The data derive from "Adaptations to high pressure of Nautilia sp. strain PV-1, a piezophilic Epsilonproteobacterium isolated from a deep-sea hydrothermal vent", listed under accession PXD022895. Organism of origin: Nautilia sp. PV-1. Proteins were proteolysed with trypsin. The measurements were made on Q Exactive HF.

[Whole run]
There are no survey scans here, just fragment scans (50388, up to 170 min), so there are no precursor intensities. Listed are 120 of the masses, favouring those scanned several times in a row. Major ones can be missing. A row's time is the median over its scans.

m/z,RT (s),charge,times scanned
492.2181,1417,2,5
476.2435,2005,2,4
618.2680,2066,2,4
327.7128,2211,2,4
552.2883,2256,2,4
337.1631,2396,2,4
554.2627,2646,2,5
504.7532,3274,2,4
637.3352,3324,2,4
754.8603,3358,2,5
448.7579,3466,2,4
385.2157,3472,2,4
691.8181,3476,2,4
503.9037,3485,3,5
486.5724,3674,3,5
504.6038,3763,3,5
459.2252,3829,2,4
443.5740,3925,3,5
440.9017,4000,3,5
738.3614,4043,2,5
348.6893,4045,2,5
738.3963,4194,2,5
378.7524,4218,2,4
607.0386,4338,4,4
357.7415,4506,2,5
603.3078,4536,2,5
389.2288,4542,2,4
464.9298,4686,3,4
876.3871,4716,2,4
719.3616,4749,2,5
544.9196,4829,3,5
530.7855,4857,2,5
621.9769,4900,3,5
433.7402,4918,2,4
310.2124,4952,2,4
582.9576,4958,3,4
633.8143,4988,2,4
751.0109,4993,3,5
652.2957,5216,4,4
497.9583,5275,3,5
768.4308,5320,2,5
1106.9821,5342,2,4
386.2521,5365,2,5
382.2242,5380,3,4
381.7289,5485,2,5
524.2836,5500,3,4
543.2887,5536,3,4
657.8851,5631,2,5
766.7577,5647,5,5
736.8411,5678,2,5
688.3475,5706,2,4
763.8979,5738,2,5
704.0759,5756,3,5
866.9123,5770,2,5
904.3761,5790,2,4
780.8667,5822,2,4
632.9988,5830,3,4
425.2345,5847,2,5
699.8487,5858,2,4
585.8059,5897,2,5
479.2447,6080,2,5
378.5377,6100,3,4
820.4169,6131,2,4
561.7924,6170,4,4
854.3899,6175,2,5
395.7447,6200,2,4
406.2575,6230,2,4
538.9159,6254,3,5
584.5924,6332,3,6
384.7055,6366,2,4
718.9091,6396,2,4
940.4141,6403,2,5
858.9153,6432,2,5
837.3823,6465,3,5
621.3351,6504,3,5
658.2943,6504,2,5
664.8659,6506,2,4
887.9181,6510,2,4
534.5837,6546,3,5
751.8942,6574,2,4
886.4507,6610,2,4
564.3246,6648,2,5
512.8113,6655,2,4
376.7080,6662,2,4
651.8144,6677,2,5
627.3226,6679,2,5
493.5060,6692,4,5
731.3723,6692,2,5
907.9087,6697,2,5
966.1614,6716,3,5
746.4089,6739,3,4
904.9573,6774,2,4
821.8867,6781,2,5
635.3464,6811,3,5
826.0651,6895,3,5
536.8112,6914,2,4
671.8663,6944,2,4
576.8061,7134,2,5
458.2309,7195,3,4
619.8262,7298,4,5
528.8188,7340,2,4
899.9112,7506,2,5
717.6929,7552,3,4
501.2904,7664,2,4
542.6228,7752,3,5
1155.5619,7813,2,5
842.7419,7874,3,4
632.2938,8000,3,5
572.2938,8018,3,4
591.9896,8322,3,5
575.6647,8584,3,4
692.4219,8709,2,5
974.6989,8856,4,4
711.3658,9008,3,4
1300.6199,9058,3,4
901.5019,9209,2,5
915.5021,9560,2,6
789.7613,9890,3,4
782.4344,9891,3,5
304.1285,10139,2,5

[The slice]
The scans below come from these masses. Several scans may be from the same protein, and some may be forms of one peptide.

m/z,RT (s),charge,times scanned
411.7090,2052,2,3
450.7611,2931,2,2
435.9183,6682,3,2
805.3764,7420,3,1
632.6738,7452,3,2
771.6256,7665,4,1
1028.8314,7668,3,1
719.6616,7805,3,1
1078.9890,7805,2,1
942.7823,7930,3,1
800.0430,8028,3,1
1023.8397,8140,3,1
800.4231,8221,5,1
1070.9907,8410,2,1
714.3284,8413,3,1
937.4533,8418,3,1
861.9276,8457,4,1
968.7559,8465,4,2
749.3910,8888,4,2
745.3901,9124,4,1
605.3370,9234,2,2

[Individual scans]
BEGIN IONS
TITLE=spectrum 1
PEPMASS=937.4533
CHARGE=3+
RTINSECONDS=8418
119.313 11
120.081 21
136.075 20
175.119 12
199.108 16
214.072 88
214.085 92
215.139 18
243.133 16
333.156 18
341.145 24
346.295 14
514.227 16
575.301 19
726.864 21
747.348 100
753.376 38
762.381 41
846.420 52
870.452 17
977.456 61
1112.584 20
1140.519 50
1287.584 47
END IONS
Fragment annotation: y7 at 747.35, y9 at 977.46, y8 at 846.42, y10 at 1140.52, y11 at 1287.58, b14^2+ at 762.38, b14-H2O^2+ at 753.38, int PEN at 341.15, imm(F) at 120.08, b13^2+ at 726.86, imm(Y) at 136.08, b10 at 1112.58, y5 at 575.30, a2 at 215.14, int NAF at 333.16, b2 at 243.13
Rank 1: EILEGKVDDLPENAFYMVGDLDEAK, probable, 90%
From: ATP synthase subunit beta (atpD, B9L7Y7, Nautilia profundicola)

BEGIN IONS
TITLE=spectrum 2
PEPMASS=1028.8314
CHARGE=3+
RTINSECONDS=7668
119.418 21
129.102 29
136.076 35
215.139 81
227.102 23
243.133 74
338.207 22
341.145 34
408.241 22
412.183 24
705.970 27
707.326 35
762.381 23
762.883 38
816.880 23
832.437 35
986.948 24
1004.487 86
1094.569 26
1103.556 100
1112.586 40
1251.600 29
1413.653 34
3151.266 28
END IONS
Fragment annotation: y10 at 1103.56, y9 at 1004.49, a2 at 215.14, b2 at 243.13, b10 at 1112.59, b14^2+ isotope at 762.88, y12^2+ at 707.33, y7 at 832.44, imm(Y) at 136.08, int PEN at 341.15, y12 at 1413.65, y1-H2O at 129.10, b10-H2O at 1094.57, int PENA at 412.18, int PE at 227.10, b14^2+ at 762.38, b3-H2O at 338.21
Rank 1: EILEGKVDDLPENAFYM(+15.99)VGDLDEAKEK isolated at M+1, probable, 90%
From: ATP synthase subunit beta (atpD, B9L7Y7, Nautilia profundicola)

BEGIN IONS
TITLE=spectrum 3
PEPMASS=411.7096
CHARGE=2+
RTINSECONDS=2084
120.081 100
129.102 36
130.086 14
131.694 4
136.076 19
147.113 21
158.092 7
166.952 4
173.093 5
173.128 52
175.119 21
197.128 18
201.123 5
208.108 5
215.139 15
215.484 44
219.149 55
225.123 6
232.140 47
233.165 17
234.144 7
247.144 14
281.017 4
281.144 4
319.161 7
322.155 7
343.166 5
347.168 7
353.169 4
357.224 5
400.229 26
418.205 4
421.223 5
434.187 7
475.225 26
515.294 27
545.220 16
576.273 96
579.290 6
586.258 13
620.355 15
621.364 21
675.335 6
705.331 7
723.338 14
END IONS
Fragment annotation: imm(F) at 120.08, y6 at 576.27, a2 at 219.15, y2 at 232.14, y5 at 475.23, y1 at 175.12, b2 at 247.14, y7 at 723.34, y1-NH3 at 158.09, y3 at 347.17, y7-H2O at 705.33, y7-H2O^2+ at 353.17, y4 at 418.21
Rank 1: VFTGADGR, confident, 99%
From: ATP synthase subunit beta (atpD, B9L7Y7, Nautilia profundicola)

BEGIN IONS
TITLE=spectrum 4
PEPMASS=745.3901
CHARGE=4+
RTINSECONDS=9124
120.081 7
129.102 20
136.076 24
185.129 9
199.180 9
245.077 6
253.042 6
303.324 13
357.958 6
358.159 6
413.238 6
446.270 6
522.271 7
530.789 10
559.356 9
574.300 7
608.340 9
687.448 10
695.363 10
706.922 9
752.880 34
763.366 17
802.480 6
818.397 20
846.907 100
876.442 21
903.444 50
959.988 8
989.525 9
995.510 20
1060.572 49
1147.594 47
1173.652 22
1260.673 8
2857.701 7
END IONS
Fragment annotation: y15^2+ at 846.91, y16^2+ at 903.44, b9 at 1060.57, y10 at 1147.59, y13^2+ at 752.88, imm(Y) at 136.08, b10 at 1173.65, b7 at 876.44, y14^2+ at 818.40, y18^2+ at 995.51, b6 at 763.37, b9^2+ at 530.79, y12^2+ at 695.36, y6 at 687.45, int IA at 185.13, y5 at 559.36, b8 at 989.53, y11 at 1260.67, b17^2+ at 959.99, y10^2+ at 574.30, b9-NH3^2+ at 522.27, y4 at 446.27, int DEL at 358.16, y7 at 802.48, int DE at 245.08, int DIIA at 413.24
Rank 1: YKDLQDIIAILGMDELSEEDKLTVAR, confident, 99%
From: ATP synthase subunit beta (atpD, B9L7Y7, Nautilia profundicola)

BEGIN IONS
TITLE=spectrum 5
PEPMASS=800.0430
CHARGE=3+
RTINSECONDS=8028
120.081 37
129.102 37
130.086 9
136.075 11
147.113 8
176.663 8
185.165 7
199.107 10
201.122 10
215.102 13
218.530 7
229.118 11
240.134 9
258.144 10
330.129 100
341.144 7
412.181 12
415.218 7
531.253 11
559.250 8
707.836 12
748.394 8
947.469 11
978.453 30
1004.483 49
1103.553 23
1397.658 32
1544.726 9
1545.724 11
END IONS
Fragment annotation: b3 at 330.13, y9 at 1004.48, y1-H2O at 129.10, imm(F) at 120.08, y12 at 1397.66, y17^2+ at 978.45, y10 at 1103.55, b2 at 215.10, int PENA at 412.18, imm(Y) at 136.08, y13 isotope at 1545.72, y8 at 947.47, int DL at 229.12, int DL-CO at 201.12, y2-H2O at 258.14, y1-NH3 at 130.09, y13 at 1544.73, y1 at 147.11, int PENAF at 559.25, int PEN at 341.14
Rank 1: VDDLPENAFYMVGDLDEAKEK, probable, 90%
From: ATP synthase subunit beta (atpD, B9L7Y7, Nautilia profundicola)

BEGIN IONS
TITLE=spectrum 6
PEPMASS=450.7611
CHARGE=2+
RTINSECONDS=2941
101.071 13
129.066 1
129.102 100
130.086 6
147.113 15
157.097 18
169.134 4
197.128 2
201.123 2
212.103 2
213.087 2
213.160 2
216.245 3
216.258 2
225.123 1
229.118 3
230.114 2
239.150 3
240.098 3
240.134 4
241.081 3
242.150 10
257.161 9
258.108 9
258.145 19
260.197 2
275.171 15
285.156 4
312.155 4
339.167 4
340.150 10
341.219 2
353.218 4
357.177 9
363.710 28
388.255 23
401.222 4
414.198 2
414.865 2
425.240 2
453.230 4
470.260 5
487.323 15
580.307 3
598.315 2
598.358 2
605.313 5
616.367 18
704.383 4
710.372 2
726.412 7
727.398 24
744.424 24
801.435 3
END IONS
Fragment annotation: a2 at 129.10, y6-H2O^2+ at 363.71, y6 at 744.42, y6-NH3 at 727.40, y3 at 388.26, y2-NH3 at 258.15, y5 at 616.37, b2 at 157.10, y4 at 487.32, y1 at 147.11, y2 at 275.17, imm(Q) at 101.07, int LQ at 242.15, int QE at 258.11, a3 at 257.16, int VQE at 357.18, y6-H2O at 726.41, y1-NH3 at 130.09, int QEVL at 470.26, int VQE-H2O at 339.17, b3 at 285.16, int EV at 229.12, int QE-H2O at 240.10, y5-H2O at 598.36, b4 at 414.20, int VL at 213.16, int EV-CO at 201.12, int QE-CO at 230.11, int VLQ at 341.22
Rank 1: GVQEVLQK, confident, 99%
From: ATP synthase subunit beta (atpD, B9L7Y7, Nautilia profundicola)

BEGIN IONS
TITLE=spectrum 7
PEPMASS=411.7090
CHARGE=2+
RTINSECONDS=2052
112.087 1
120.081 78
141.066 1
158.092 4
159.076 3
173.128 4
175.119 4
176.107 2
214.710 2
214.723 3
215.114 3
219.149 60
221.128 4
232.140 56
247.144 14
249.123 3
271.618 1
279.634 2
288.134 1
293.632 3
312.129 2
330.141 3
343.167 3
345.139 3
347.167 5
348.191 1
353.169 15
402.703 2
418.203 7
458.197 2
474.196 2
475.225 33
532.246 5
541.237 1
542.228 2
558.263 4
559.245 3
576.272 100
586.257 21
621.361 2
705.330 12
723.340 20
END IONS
Same precursor as scan 3. The peaks in common include scan 3's b2, y1, y2, y3, y4, y5, y6 and y7.
Fragment annotation: y6 at 576.27, imm(F) at 120.08, a2 at 219.15, y2 at 232.14, y5 at 475.23, y7 at 723.34, y7-H2O^2+ at 353.17, b2 at 247.14, y7-H2O at 705.33, y4 at 418.20, y3 at 347.17, y1 at 175.12, int FT-CO at 221.13, y6-H2O at 558.26, y1-NH3 at 158.09, y2-NH3 at 215.11, y6-NH3 at 559.25, y3-NH3 at 330.14, int FT at 249.12, int TGAD at 345.14, int TG at 159.08, y5-NH3 at 458.20, precursor-H2O^2+ at 402.70, y6-H2O^2+ at 279.63, int TG-H2O at 141.07, imm(R-NH3) at 112.09, b3 at 348.19
Rank 1: VFTGADGR, confident, 99%
From: ATP synthase subunit beta (atpD, B9L7Y7, Nautilia profundicola)

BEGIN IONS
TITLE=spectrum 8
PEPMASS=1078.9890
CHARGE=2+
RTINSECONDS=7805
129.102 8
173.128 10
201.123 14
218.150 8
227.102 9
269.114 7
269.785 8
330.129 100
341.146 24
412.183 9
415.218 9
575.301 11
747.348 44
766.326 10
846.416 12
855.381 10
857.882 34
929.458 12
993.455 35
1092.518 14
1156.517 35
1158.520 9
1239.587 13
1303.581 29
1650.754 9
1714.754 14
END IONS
Relative to scan 5, the neutral mass is about 241.14 Da lighter. Recurring here: that scan's b3. Shifted by that mass, divided by the ion's charge: scan 5's y12 to 1156.52 (y10 here), y13 to 1303.58 (y11 here), y17^2+ to 857.88 (y15^2+ here).
Fragment annotation: b3 at 330.13, y7 at 747.35, y9 at 993.46, y10 at 1156.52, y15^2+ at 857.88, y11 at 1303.58, int PEN at 341.15, y15 at 1714.75, y10-CH4SO at 1092.52, y2-NH3 at 201.12, y11-CH4SO at 1239.59, y8 at 846.42, y9-CH4SO at 929.46, y5 at 575.30, b7-NH3 at 766.33, y15-CH4SO at 1650.75, int PE at 227.10, int PENA at 412.18, y1-H2O at 129.10, y2 at 218.15
Rank 1: VDDLPENAFYM(+15.99)VGDLDEAK, confident, 99%
From: ATP synthase subunit beta (atpD, B9L7Y7, Nautilia profundicola)

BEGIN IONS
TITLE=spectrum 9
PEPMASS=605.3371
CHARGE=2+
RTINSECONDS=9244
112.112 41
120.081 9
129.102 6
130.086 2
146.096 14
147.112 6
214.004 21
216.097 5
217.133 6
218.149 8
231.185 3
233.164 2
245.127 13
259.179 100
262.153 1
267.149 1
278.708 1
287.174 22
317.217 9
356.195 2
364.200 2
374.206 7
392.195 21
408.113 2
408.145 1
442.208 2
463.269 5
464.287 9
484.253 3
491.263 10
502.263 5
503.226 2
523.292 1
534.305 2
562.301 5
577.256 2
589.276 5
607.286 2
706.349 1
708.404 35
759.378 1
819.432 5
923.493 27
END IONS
Fragment annotation: a2 at 259.18, y6 at 708.40, y8 at 923.49, b2 at 287.17, int PFF at 392.20, a1 at 146.10, int PF at 245.13, int PFFV at 491.26, imm(F) at 120.08, y3 at 317.22, y4 at 464.29, y2 at 218.15, b3 at 374.21, y1-H2O at 129.10, y1 at 147.11, int PF-CO at 217.13, y7-NH3 at 819.43, int PFFVA at 562.30, b4 at 502.26, int SQ at 216.10, b4-H2O at 484.25, y1-NH3 at 130.09, b3-H2O at 356.20
Rank 1: (+26.02)-FLSQPFFVAK, probable, 85% or something else, unlikely, 15%
From: ATP synthase subunit beta (atpD, B9L7Y7, Nautilia profundicola)

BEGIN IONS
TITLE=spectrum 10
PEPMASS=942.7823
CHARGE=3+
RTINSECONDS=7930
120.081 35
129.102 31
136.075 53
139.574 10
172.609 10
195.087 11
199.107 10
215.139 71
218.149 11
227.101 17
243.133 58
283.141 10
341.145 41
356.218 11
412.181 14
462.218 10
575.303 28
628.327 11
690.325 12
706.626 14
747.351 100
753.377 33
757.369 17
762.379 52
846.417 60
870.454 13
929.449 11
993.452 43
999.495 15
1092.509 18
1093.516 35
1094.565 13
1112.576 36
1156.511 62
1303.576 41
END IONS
Against scan 1, this peptide measures about 15.99 Da heavier. The peaks in common include scan 1's b2, b10, b14^2+, y5, y7 and y8. Moved by the same mass: that scan's y9 to 993.45, y10 to 1156.51, y11 to 1303.58.
Fragment annotation: y7 at 747.35, a2 at 215.14, y10 at 1156.51, y8 at 846.42, b2 at 243.13, imm(Y) at 136.08, b14^2+ at 762.38, y9 at 993.45, y11 at 1303.58, int PEN at 341.15, b10 at 1112.58, imm(F) at 120.08, b14-H2O^2+ at 753.38, y1-H2O at 129.10, y5 at 575.30, y10-CH4SO at 1092.51, int PE at 227.10, b9 at 999.50, int PENA at 412.18, b10-H2O at 1094.57, y6 at 690.33, y2 at 218.15, y9-CH4SO at 929.45, b3 at 356.22, y4 at 462.22, int PE-CO at 199.11
Rank 1: EILEGKVDDLPENAFYM(+15.99)VGDLDEAK, confident, 99%
From: ATP synthase subunit beta (atpD, B9L7Y7, Nautilia profundicola)

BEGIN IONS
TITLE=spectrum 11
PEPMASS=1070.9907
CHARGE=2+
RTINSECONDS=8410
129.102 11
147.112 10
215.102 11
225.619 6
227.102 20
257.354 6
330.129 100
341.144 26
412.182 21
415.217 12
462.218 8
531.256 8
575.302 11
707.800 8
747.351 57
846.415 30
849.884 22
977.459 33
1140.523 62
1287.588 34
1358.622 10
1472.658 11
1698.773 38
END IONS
Relative to scan 8, this peptide measures about 16.00 Da lighter. Shared peaks include that scan's b3, y5, y7 and y8. Shifted by that mass, divided by the ion's charge: that scan's y9 to 977.46, y10 to 1140.52, y11 to 1287.59, y15 to 1698.77, y15^2+ to 849.88.
Fragment annotation: b3 at 330.13, y10 at 1140.52, y7 at 747.35, y15 at 1698.77, y11 at 1287.59, y9 at 977.46, y8 at 846.42, int PEN at 341.14, y15^2+ at 849.88, int PENA at 412.18, int PE at 227.10, y5 at 575.30, y13 at 1472.66, b2 at 215.10, y1-H2O at 129.10, y1 at 147.11, y12 at 1358.62, y4 at 462.22
Rank 1: VDDLPENAFYMVGDLDEAK, confident, 99%
From: ATP synthase subunit beta (atpD, B9L7Y7, Nautilia profundicola)

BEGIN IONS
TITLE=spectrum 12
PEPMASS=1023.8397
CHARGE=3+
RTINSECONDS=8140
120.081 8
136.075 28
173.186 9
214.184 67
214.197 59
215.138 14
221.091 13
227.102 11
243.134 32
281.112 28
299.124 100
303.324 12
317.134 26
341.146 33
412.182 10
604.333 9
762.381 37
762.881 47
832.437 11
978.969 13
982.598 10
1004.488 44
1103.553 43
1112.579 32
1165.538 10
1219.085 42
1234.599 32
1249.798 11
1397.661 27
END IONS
Fragment annotation: b14^2+ isotope at 762.88, y9 at 1004.49, y10 at 1103.55, b14^2+ at 762.38, int PEN at 341.15, y11 at 1234.60, b2 at 243.13, b10 at 1112.58, imm(Y) at 136.08, y12 at 1397.66, a2 at 215.14, y7 at 832.44, int PENA at 412.18, y5 at 604.33, imm(F) at 120.08
Rank 1: EILEGKVDDLPENAFYMVGDLDEAKEK isolated at M+2, probable, 90%
From: ATP synthase subunit beta (atpD, B9L7Y7, Nautilia profundicola)

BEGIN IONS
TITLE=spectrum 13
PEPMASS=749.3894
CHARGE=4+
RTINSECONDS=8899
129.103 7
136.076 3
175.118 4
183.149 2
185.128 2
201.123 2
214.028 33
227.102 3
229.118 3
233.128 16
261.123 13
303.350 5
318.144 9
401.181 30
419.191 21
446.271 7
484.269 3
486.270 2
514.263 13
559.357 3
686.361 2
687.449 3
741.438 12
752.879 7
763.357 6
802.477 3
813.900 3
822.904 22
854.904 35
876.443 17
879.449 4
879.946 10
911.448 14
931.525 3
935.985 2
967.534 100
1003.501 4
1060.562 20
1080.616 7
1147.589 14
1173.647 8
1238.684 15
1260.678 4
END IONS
Compared with scan 4, the neutral mass is about 16.00 Da heavier. Recurring here: that scan's b10, y4, y5, y6, y7, y10, y11 and y13^2+. Shifted by that mass, divided by the ion's charge: that scan's y15^2+ to 854.90, y16^2+ to 911.45, y18^2+ to 1003.50.
Fragment annotation: y15^2+ at 854.90, y15-CH4SO^2+ at 822.90, b9 at 1060.56, b7 at 876.44, y16^2+ at 911.45, y10 at 1147.59, b10 at 1173.65, y13^2+ at 752.88, y4 at 446.27, b6 at 763.36, y1 at 175.12, y18^2+ at 1003.50, y11 at 1260.68, y16-CH4SO^2+ at 879.45, imm(Y) at 136.08, y7 at 802.48, y6 at 687.45, y8 at 931.53, y5 at 559.36, y12-H2O^2+ at 686.36, b8-H2O^2+ at 486.27
Rank 1: YKDLQDIIAILGM(+15.99)DELSEEDKLTVAR, confident, 99%
From: ATP synthase subunit beta (atpD, B9L7Y7, Nautilia profundicola)

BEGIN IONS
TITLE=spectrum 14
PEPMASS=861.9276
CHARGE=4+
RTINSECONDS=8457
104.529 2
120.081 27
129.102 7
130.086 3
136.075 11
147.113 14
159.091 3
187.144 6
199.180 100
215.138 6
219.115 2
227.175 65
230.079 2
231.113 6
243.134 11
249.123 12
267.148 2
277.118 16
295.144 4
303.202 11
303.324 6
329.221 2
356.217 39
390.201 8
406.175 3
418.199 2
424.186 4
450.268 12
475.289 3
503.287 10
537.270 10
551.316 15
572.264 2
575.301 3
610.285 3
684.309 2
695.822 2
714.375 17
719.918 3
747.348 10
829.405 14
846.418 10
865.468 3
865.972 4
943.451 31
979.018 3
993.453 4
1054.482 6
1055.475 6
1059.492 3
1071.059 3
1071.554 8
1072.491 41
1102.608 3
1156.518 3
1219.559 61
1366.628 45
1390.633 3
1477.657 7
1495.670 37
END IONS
Fragment annotation: imm(F) at 120.08, b20^3+ at 714.38, y1 at 147.11, imm(Y) at 136.08, y7 at 747.35, y8 at 846.42, b20^2+ isotope at 1071.55, y1-H2O at 129.10, b2 at 215.14, a2 at 187.14, y9 at 993.45, b16^2+ isotope at 865.97, b20^2+ at 1071.06, y10 at 1156.52, b16^2+ at 865.47, b10 at 1102.61, y1-NH3 at 130.09, y5 at 575.30
Rank 1: TIAGFKEILEGKVDDLPENAFYM(+15.99)VGDLDEAK isolated at M+1, likely, 80% or TIAGFKEILEGKVDDLPEN(+0.98)AFYM(+15.99)VGDLDEAK, unlikely, 10%
From: ATP synthase subunit beta (atpD, B9L7Y7, Nautilia profundicola)

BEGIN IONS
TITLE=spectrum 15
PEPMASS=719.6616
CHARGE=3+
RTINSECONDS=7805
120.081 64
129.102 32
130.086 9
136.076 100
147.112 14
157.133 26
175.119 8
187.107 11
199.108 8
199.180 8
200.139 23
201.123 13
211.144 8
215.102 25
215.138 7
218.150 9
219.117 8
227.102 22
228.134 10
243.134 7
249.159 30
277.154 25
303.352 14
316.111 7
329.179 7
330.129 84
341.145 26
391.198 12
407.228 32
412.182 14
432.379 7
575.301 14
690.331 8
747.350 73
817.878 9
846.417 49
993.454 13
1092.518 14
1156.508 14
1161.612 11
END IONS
The same neutral mass as scan 8, in a different charge state and at about the same time. The peaks in common include that scan's b3, y2, y5, y7, y8, y9 and y10.
Fragment annotation: imm(Y) at 136.08, b3 at 330.13, y7 at 747.35, imm(F) at 120.08, y8 at 846.42, y1-H2O at 129.10, int PEN at 341.15, b2 at 215.10, y2-H2O at 200.14, int PE at 227.10, int PENA at 412.18, y5 at 575.30, y10 at 1156.51, y10-CH4SO at 1092.52, y1 at 147.11, y9 at 993.45, y2-NH3 at 201.12, a2 at 187.11, y1-NH3 at 130.09, y2 at 218.15, int PE-CO at 199.11, int LP at 211.14, y6 at 690.33, y3-H2O at 329.18, int DEA at 316.11
Rank 1: VDDLPENAFYM(+15.99)VGDLDEAK, confident, 99%
From: ATP synthase subunit beta (atpD, B9L7Y7, Nautilia profundicola)

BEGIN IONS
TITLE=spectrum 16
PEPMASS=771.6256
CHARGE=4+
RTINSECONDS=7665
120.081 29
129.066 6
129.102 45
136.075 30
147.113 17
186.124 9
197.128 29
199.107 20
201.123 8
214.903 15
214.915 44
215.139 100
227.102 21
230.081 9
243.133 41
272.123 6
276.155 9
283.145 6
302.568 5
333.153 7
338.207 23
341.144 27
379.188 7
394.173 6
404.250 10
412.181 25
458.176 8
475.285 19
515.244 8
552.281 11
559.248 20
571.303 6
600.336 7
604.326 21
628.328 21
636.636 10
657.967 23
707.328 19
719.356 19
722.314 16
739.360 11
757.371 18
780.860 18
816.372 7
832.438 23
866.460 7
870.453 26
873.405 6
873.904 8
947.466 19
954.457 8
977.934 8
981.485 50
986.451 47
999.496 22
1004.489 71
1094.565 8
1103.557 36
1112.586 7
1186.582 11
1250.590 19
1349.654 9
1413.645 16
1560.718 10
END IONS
Against scan 10, this peptide measures about 257.15 Da heavier. Recurring here: that scan's b2, b9 and b10. Moved by the same mass: scan 10's y2 to 475.29 (y4 here), y4 to 719.36 (y6 here), y5 to 832.44 (y7 here), y6 to 947.47 (y8 here), y7 to 1004.49 (y9 here).
Fragment annotation: a2 at 215.14, y9 at 1004.49, b9-H2O at 981.49, y17^2+ at 986.45, y1-H2O at 129.10, b2 at 243.13, y10 at 1103.56, imm(Y) at 136.08, imm(F) at 120.08, int PEN at 341.14, int PENA at 412.18, y7 at 832.44, y17^3+ at 657.97, b3-H2O at 338.21, b9 at 999.50, int PE at 227.10, y5 at 604.33, int PE-CO at 199.11, int PENAF at 559.25, y6 at 719.36, y4 at 475.29, y8 at 947.47, y11 at 1250.59, y12^2+ at 707.33, y13^2+ at 780.86, y1 at 147.11, int PENAFY at 722.31, y12 at 1413.65, y26^4+ at 739.36, y10^2+ at 552.28, y13 at 1560.72, y3 at 404.25, y2 at 276.16, int GK at 186.12, y12-CH4SO at 1349.65, y17-NH3^2+ at 977.93, y15^2+ isotope at 873.90, y17-CH4SO^2+ at 954.46, b10-H2O at 1094.57, int FYM(+15.99) at 458.18, int NAF at 333.15, b10 at 1112.59, b8-H2O at 866.46, y15^2+ at 873.41, int VGD at 272.12
Rank 1: EILEGKVDDLPENAFYM(+15.99)VGDLDEAKEK, confident, 99%
From: ATP synthase subunit beta (atpD, B9L7Y7, Nautilia profundicola)

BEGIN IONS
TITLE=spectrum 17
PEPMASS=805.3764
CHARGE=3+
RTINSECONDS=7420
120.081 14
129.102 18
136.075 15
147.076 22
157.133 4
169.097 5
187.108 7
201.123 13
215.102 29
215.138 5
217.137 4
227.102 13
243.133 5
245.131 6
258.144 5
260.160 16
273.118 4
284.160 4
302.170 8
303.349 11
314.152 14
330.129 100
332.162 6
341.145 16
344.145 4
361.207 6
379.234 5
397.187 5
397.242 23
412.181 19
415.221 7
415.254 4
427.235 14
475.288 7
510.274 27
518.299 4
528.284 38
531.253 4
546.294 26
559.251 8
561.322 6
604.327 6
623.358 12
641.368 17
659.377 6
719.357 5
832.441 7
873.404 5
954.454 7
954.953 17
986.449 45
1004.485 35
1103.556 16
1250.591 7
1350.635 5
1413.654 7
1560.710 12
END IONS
Relative to scan 5, this peptide measures about 16.00 Da heavier. Recurring here: scan 5's b2, b3, y9 and y10. Moved by the same mass, divided by the ion's charge: that scan's y12 to 1413.65, y13 to 1560.71, y17^2+ to 986.45.
Fragment annotation: b3 at 330.13, y17^2+ at 986.45, y9 at 1004.49, b2 at 215.10, int PENA at 412.18, y1-H2O at 129.10, int PEN at 341.15, y10 at 1103.56, imm(Y) at 136.08, imm(F) at 120.08, int PE at 227.10, y13 at 1560.71, int PENAF at 559.25, y12 at 1413.65, y4 at 475.29, y11 at 1250.59, y7 at 832.44, a2 at 187.11, y17-CH4SO^2+ at 954.45, y5 at 604.33, y15^2+ at 873.40, y2-H2O at 258.14, y6 at 719.36, int DDL at 344.15
Rank 1: VDDLPENAFYM(+15.99)VGDLDEAKEK, confident, 99%
From: ATP synthase subunit beta (atpD, B9L7Y7, Nautilia profundicola)

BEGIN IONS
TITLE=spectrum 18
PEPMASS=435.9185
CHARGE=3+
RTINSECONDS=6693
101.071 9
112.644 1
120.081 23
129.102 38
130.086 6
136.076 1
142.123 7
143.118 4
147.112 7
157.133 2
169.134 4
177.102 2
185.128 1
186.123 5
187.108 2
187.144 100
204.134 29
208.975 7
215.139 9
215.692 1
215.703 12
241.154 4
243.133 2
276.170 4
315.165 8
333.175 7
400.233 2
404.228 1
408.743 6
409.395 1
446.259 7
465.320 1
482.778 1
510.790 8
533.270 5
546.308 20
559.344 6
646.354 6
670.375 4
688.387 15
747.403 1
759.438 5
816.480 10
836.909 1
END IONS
Fragment annotation: a2 at 187.14, y1-H2O at 129.10, y2 at 204.13, imm(F) at 120.08, y10^2+ at 546.31, y6 at 688.39, y7 at 816.48, b2 at 215.14, y3-H2O at 315.17, y9^2+ at 510.79, y1 at 147.11, y4 at 446.26, y3 at 333.18, y5 at 559.34, y7^2+ at 408.74, y1-NH3 at 130.09, y2-H2O at 186.12, y6-H2O at 670.38, int FK at 276.17, int IA-CO at 157.13, int EI at 243.13, y2-NH3 at 187.11, y7-NH3^2+ at 400.23, b7 at 747.40, int AGFK at 404.23, int IA at 185.13
Rank 1: TIAGFKEILEGK, confident, 99%
From: ATP synthase subunit beta (atpD, B9L7Y7, Nautilia profundicola)

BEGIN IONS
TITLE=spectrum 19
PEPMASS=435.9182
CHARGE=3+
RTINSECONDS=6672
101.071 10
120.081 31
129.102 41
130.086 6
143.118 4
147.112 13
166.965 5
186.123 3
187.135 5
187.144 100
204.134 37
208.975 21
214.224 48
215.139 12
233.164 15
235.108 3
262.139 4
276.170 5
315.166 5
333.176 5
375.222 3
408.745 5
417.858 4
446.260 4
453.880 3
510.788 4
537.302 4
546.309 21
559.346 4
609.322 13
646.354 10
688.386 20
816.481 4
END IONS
Same precursor as scan 18 and at about the same time. Recurring here: that scan's y3, y4, y5, y6, y7, y7^2+, y9^2+ and y10^2+.
Fragment annotation: a2 at 187.14, y1-H2O at 129.10, y2 at 204.13, imm(F) at 120.08, y10^2+ at 546.31, y6 at 688.39, y1 at 147.11, b2 at 215.14, y1-NH3 at 130.09, y7^2+ at 408.75, int FK at 276.17, y3 at 333.18, y3-H2O at 315.17, y10-H2O^2+ at 537.30, y7 at 816.48, y4 at 446.26, y5 at 559.35, y9^2+ at 510.79, y2-H2O at 186.12
Rank 1: TIAGFKEILEGK, confident, 99%
From: ATP synthase subunit beta (atpD, B9L7Y7, Nautilia profundicola)

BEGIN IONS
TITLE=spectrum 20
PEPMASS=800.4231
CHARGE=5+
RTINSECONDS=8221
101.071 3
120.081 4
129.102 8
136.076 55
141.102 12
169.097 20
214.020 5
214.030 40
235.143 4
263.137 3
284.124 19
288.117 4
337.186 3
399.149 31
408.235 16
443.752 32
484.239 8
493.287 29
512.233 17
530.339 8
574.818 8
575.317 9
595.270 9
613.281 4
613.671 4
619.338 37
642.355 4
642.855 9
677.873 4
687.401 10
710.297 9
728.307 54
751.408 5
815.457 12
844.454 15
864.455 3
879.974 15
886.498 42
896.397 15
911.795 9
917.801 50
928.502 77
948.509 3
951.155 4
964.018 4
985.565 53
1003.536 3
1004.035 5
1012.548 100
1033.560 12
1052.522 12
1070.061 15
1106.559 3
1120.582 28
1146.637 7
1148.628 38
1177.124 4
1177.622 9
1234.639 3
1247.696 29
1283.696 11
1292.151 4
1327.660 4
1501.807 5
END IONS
Fragment annotation: y19^2+ at 1012.55, y17^2+ at 928.50, imm(Y) at 136.08, b10 at 985.57, y26^3+ at 917.80, b9 at 886.50, b11 at 1148.63, y17^3+ at 619.34, b9^2+ at 443.75, int PADD at 399.15, b10^2+ at 493.29, b12 at 1247.70, b22^2+ at 1120.58, b2-NH3 at 169.10, int PAD at 284.12, int PADDL at 512.23, b8^2+ at 408.24, y20^2+ at 1070.06, y15^2+ at 844.45, y9 at 1033.56, b8 at 815.46, y11 at 1283.70, b7 at 687.40, b11^2+ isotope at 575.32, y22^2+ isotope at 1177.62, y4 at 530.34, y1-H2O at 129.10, b11^2+ at 574.82, y10 at 1146.64, y13 at 1501.81, y19-NH3^2+ at 1004.04, y13^2+ at 751.41, y22^2+ at 1177.12, imm(F) at 120.08, int PADDLT at 613.28, y12^2+ at 677.87, y18^2+ at 964.02, y25^2+ at 1327.66, b5-H2O^2+ at 235.14, y24^2+ at 1292.15, y11^2+ at 642.36, y23^2+ at 1234.64, int PAPA at 337.19, y19-H2O^2+ at 1003.54, int VY at 263.14, imm(Q) at 101.07
Rank 1: KGSITSIQAVYVPADDLTDPAPASVFAHLDSTTVLNRK, confident, 99%
From: ATP synthase subunit beta (atpD, B9L7Y7, Nautilia profundicola)

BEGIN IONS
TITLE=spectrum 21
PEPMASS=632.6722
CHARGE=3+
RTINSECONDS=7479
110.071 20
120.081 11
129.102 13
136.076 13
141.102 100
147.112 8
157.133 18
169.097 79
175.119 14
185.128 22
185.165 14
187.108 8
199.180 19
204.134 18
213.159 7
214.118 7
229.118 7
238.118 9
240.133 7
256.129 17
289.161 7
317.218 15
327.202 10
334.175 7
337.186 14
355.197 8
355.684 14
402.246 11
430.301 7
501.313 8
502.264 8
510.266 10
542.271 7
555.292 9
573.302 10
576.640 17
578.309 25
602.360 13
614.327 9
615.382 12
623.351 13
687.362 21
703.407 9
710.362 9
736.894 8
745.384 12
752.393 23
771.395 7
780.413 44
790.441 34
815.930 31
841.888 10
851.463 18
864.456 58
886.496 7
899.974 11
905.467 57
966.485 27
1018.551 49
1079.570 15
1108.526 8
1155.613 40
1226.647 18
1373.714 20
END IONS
Fragment annotation: a2 at 141.10, b2 at 169.10, y16^2+ at 864.46, y8 at 905.47, y9 at 1018.55, y14^2+ at 780.41, y10 at 1155.61, y7 at 790.44, y15^2+ at 815.93, y10^2+ at 578.31, y12^2+ at 687.36, imm(H) at 110.07, y12 at 1373.71, y11 at 1226.65, int PAS at 256.13, y16^3+ at 576.64, b4 at 337.19, y1 at 175.12, int VL-CO at 185.17, y5 at 602.36, imm(F) at 120.08, y3 at 402.25, y17^2+ at 899.97, int PASVFA at 573.30, int VLN at 327.20, y6 at 703.41, int PAS-H2O at 238.12, y13^2+ at 736.89, y4 at 501.31, int PASVF at 502.26, int SV at 187.11, int PASV at 355.20, int LD at 229.12, int VL at 213.16, int SVF at 334.18, y2 at 289.16, int APA at 240.13
Rank 1: PAPASVFAHLDSTTVLNR, confident, 99%
From: ATP synthase subunit beta (atpD, B9L7Y7, Nautilia profundicola)

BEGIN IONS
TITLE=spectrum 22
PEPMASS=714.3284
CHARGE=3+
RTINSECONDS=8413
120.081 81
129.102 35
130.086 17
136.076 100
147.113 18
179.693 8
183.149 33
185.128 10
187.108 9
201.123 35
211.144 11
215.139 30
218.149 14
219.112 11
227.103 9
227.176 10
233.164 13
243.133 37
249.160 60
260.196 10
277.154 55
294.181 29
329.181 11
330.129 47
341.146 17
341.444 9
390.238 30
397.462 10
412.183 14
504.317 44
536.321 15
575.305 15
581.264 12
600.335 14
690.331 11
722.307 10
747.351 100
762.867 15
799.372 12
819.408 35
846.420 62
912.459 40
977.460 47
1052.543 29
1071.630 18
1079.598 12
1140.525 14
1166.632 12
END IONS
Same neutral mass as scan 11, in a different charge state and at about the same time. Recurring here: that scan's b3, y1, y5, y7, y8, y9 and y10.
Fragment annotation: imm(Y) at 136.08, y7 at 747.35, imm(F) at 120.08, y8 at 846.42, b3 at 330.13, y9 at 977.46, y2-NH3 at 201.12, y1-H2O at 129.10, int LP-CO at 183.15, y1 at 147.11, y1-NH3 at 130.09, int PEN at 341.15, y5 at 575.31, y2 at 218.15, y10 at 1140.53, int PENA at 412.18, int LP at 211.14, int AF at 219.11, y3-H2O at 329.18, y6 at 690.33, int PE at 227.10, a2 at 187.11
Rank 1: VDDLPENAFYMVGDLDEAK, confident, 99%
From: ATP synthase subunit beta (atpD, B9L7Y7, Nautilia profundicola)

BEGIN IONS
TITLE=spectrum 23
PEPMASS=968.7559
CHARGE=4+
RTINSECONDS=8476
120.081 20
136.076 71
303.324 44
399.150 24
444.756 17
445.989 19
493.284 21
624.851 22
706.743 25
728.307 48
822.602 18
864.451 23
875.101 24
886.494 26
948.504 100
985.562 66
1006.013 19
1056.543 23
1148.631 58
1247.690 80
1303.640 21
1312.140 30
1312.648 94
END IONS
Fragment annotation: y18^2+ at 948.50, y25^2+ isotope at 1312.65, b12 at 1247.69, imm(Y) at 136.08, b10 at 985.56, b11 at 1148.63, y25^2+ at 1312.14, b9 at 886.49, y25^3+ at 875.10, int PADD at 399.15, y20^2+ at 1056.54, y16^2+ at 864.45, b10^2+ at 493.28, y25-NH3^2+ at 1303.64, imm(F) at 120.08, y19^2+ at 1006.01
Rank 1: KGSITSIQAVYVPADDLTDPAPASVFAHLDSTTVLNR isolated at M+2, possible, 60% or something else, possible, 40%
From: ATP synthase subunit beta (atpD, B9L7Y7, Nautilia profundicola), if the peptide is right

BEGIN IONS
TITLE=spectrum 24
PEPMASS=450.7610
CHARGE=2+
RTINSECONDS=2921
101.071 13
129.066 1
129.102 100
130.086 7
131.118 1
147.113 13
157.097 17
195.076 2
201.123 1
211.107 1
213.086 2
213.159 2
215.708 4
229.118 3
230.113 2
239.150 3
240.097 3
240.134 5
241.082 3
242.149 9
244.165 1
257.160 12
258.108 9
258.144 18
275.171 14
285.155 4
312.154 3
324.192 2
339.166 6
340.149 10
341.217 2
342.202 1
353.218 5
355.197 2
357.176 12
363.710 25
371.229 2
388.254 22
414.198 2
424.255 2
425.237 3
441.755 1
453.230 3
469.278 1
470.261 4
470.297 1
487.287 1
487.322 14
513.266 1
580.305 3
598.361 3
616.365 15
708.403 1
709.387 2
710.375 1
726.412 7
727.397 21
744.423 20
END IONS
The same precursor as scan 6 and at about the same time. The peaks in common include that scan's b3, b4, y1, y2, y3, y4, y5 and y6.
Fragment annotation: a2 at 129.10, y6-H2O^2+ at 363.71, y3 at 388.25, y6-NH3 at 727.40, y6 at 744.42, y2-NH3 at 258.14, b2 at 157.10, y5 at 616.37, y2 at 275.17, y4 at 487.32, y1 at 147.11, imm(Q) at 101.07, int VQE at 357.18, a3 at 257.16, int QE at 258.11, int LQ at 242.15, y1-NH3 at 130.09, y6-H2O at 726.41, int VQE-H2O at 339.17, int QEVL at 470.26, b3 at 285.16, int EV at 229.12, int QE-H2O at 240.10, b4 at 414.20, int VLQ at 341.22, int QE-CO at 230.11, int VL at 213.16, int EVL-H2O at 324.19, y3-NH3 at 371.23, y4^2+ at 244.17, y4-NH3 at 470.30, b5 at 513.27, int EV-H2O at 211.11, int EV-CO at 201.12, int EVL at 342.20, precursor-H2O^2+ at 441.76
Rank 1: GVQEVLQK, confident, 99%
From: ATP synthase subunit beta (atpD, B9L7Y7, Nautilia profundicola)

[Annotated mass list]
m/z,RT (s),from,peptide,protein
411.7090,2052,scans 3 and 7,VFTGADGR,atpD
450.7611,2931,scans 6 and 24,GVQEVLQK,atpD
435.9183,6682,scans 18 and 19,TIAGFKEILEGK,atpD
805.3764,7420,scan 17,VDDLPENAFYM(+15.99)VGDLDEAKEK,atpD
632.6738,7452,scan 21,PAPASVFAHLDSTTVLNR,atpD
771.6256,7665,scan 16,EILEGKVDDLPENAFYM(+15.99)VGDLDEAKEK,atpD
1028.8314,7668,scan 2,EILEGKVDDLPENAFYM(+15.99)VGDLDEAKEK isolated at M+1,atpD
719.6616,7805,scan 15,VDDLPENAFYM(+15.99)VGDLDEAK,atpD
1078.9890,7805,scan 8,VDDLPENAFYM(+15.99)VGDLDEAK,atpD
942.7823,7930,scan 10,EILEGKVDDLPENAFYM(+15.99)VGDLDEAK,atpD
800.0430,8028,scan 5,VDDLPENAFYMVGDLDEAKEK,atpD
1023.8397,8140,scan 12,EILEGKVDDLPENAFYMVGDLDEAKEK isolated at M+2,atpD
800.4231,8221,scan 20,KGSITSIQAVYVPADDLTDPAPASVFAHLDSTTVLNRK,atpD
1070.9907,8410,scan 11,VDDLPENAFYMVGDLDEAK,atpD
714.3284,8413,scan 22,VDDLPENAFYMVGDLDEAK,atpD
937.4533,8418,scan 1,EILEGKVDDLPENAFYMVGDLDEAK,atpD
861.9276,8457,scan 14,TIAGFKEILEGKVDDLPENAFYM(+15.99)VGDLDEAK isolated at M+1 (uncertain),atpD
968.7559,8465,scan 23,KGSITSIQAVYVPADDLTDPAPASVFAHLDSTTVLNR isolated at M+2 (uncertain),"atpD, if the peptide is right"
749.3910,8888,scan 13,YKDLQDIIAILGM(+15.99)DELSEEDKLTVAR,atpD
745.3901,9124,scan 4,YKDLQDIIAILGMDELSEEDKLTVAR,atpD
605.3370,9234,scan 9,(+26.02)-FLSQPFFVAK,atpD

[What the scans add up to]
- Scans 1, 2, 3, 4, 5, 6, 7, 8, 9, 10, 11, 12, 13, 14, 15, 16, 17, 18, 19, 20, 21, 22 and 24: 12 peptides of ATP synthase subunit beta (atpD, B9L7Y7, Nautilia profundicola). These scans cover residues 292-329, 364-397, 404-421 and 428-460 of its 468 residues. Scan 23 may belong here too.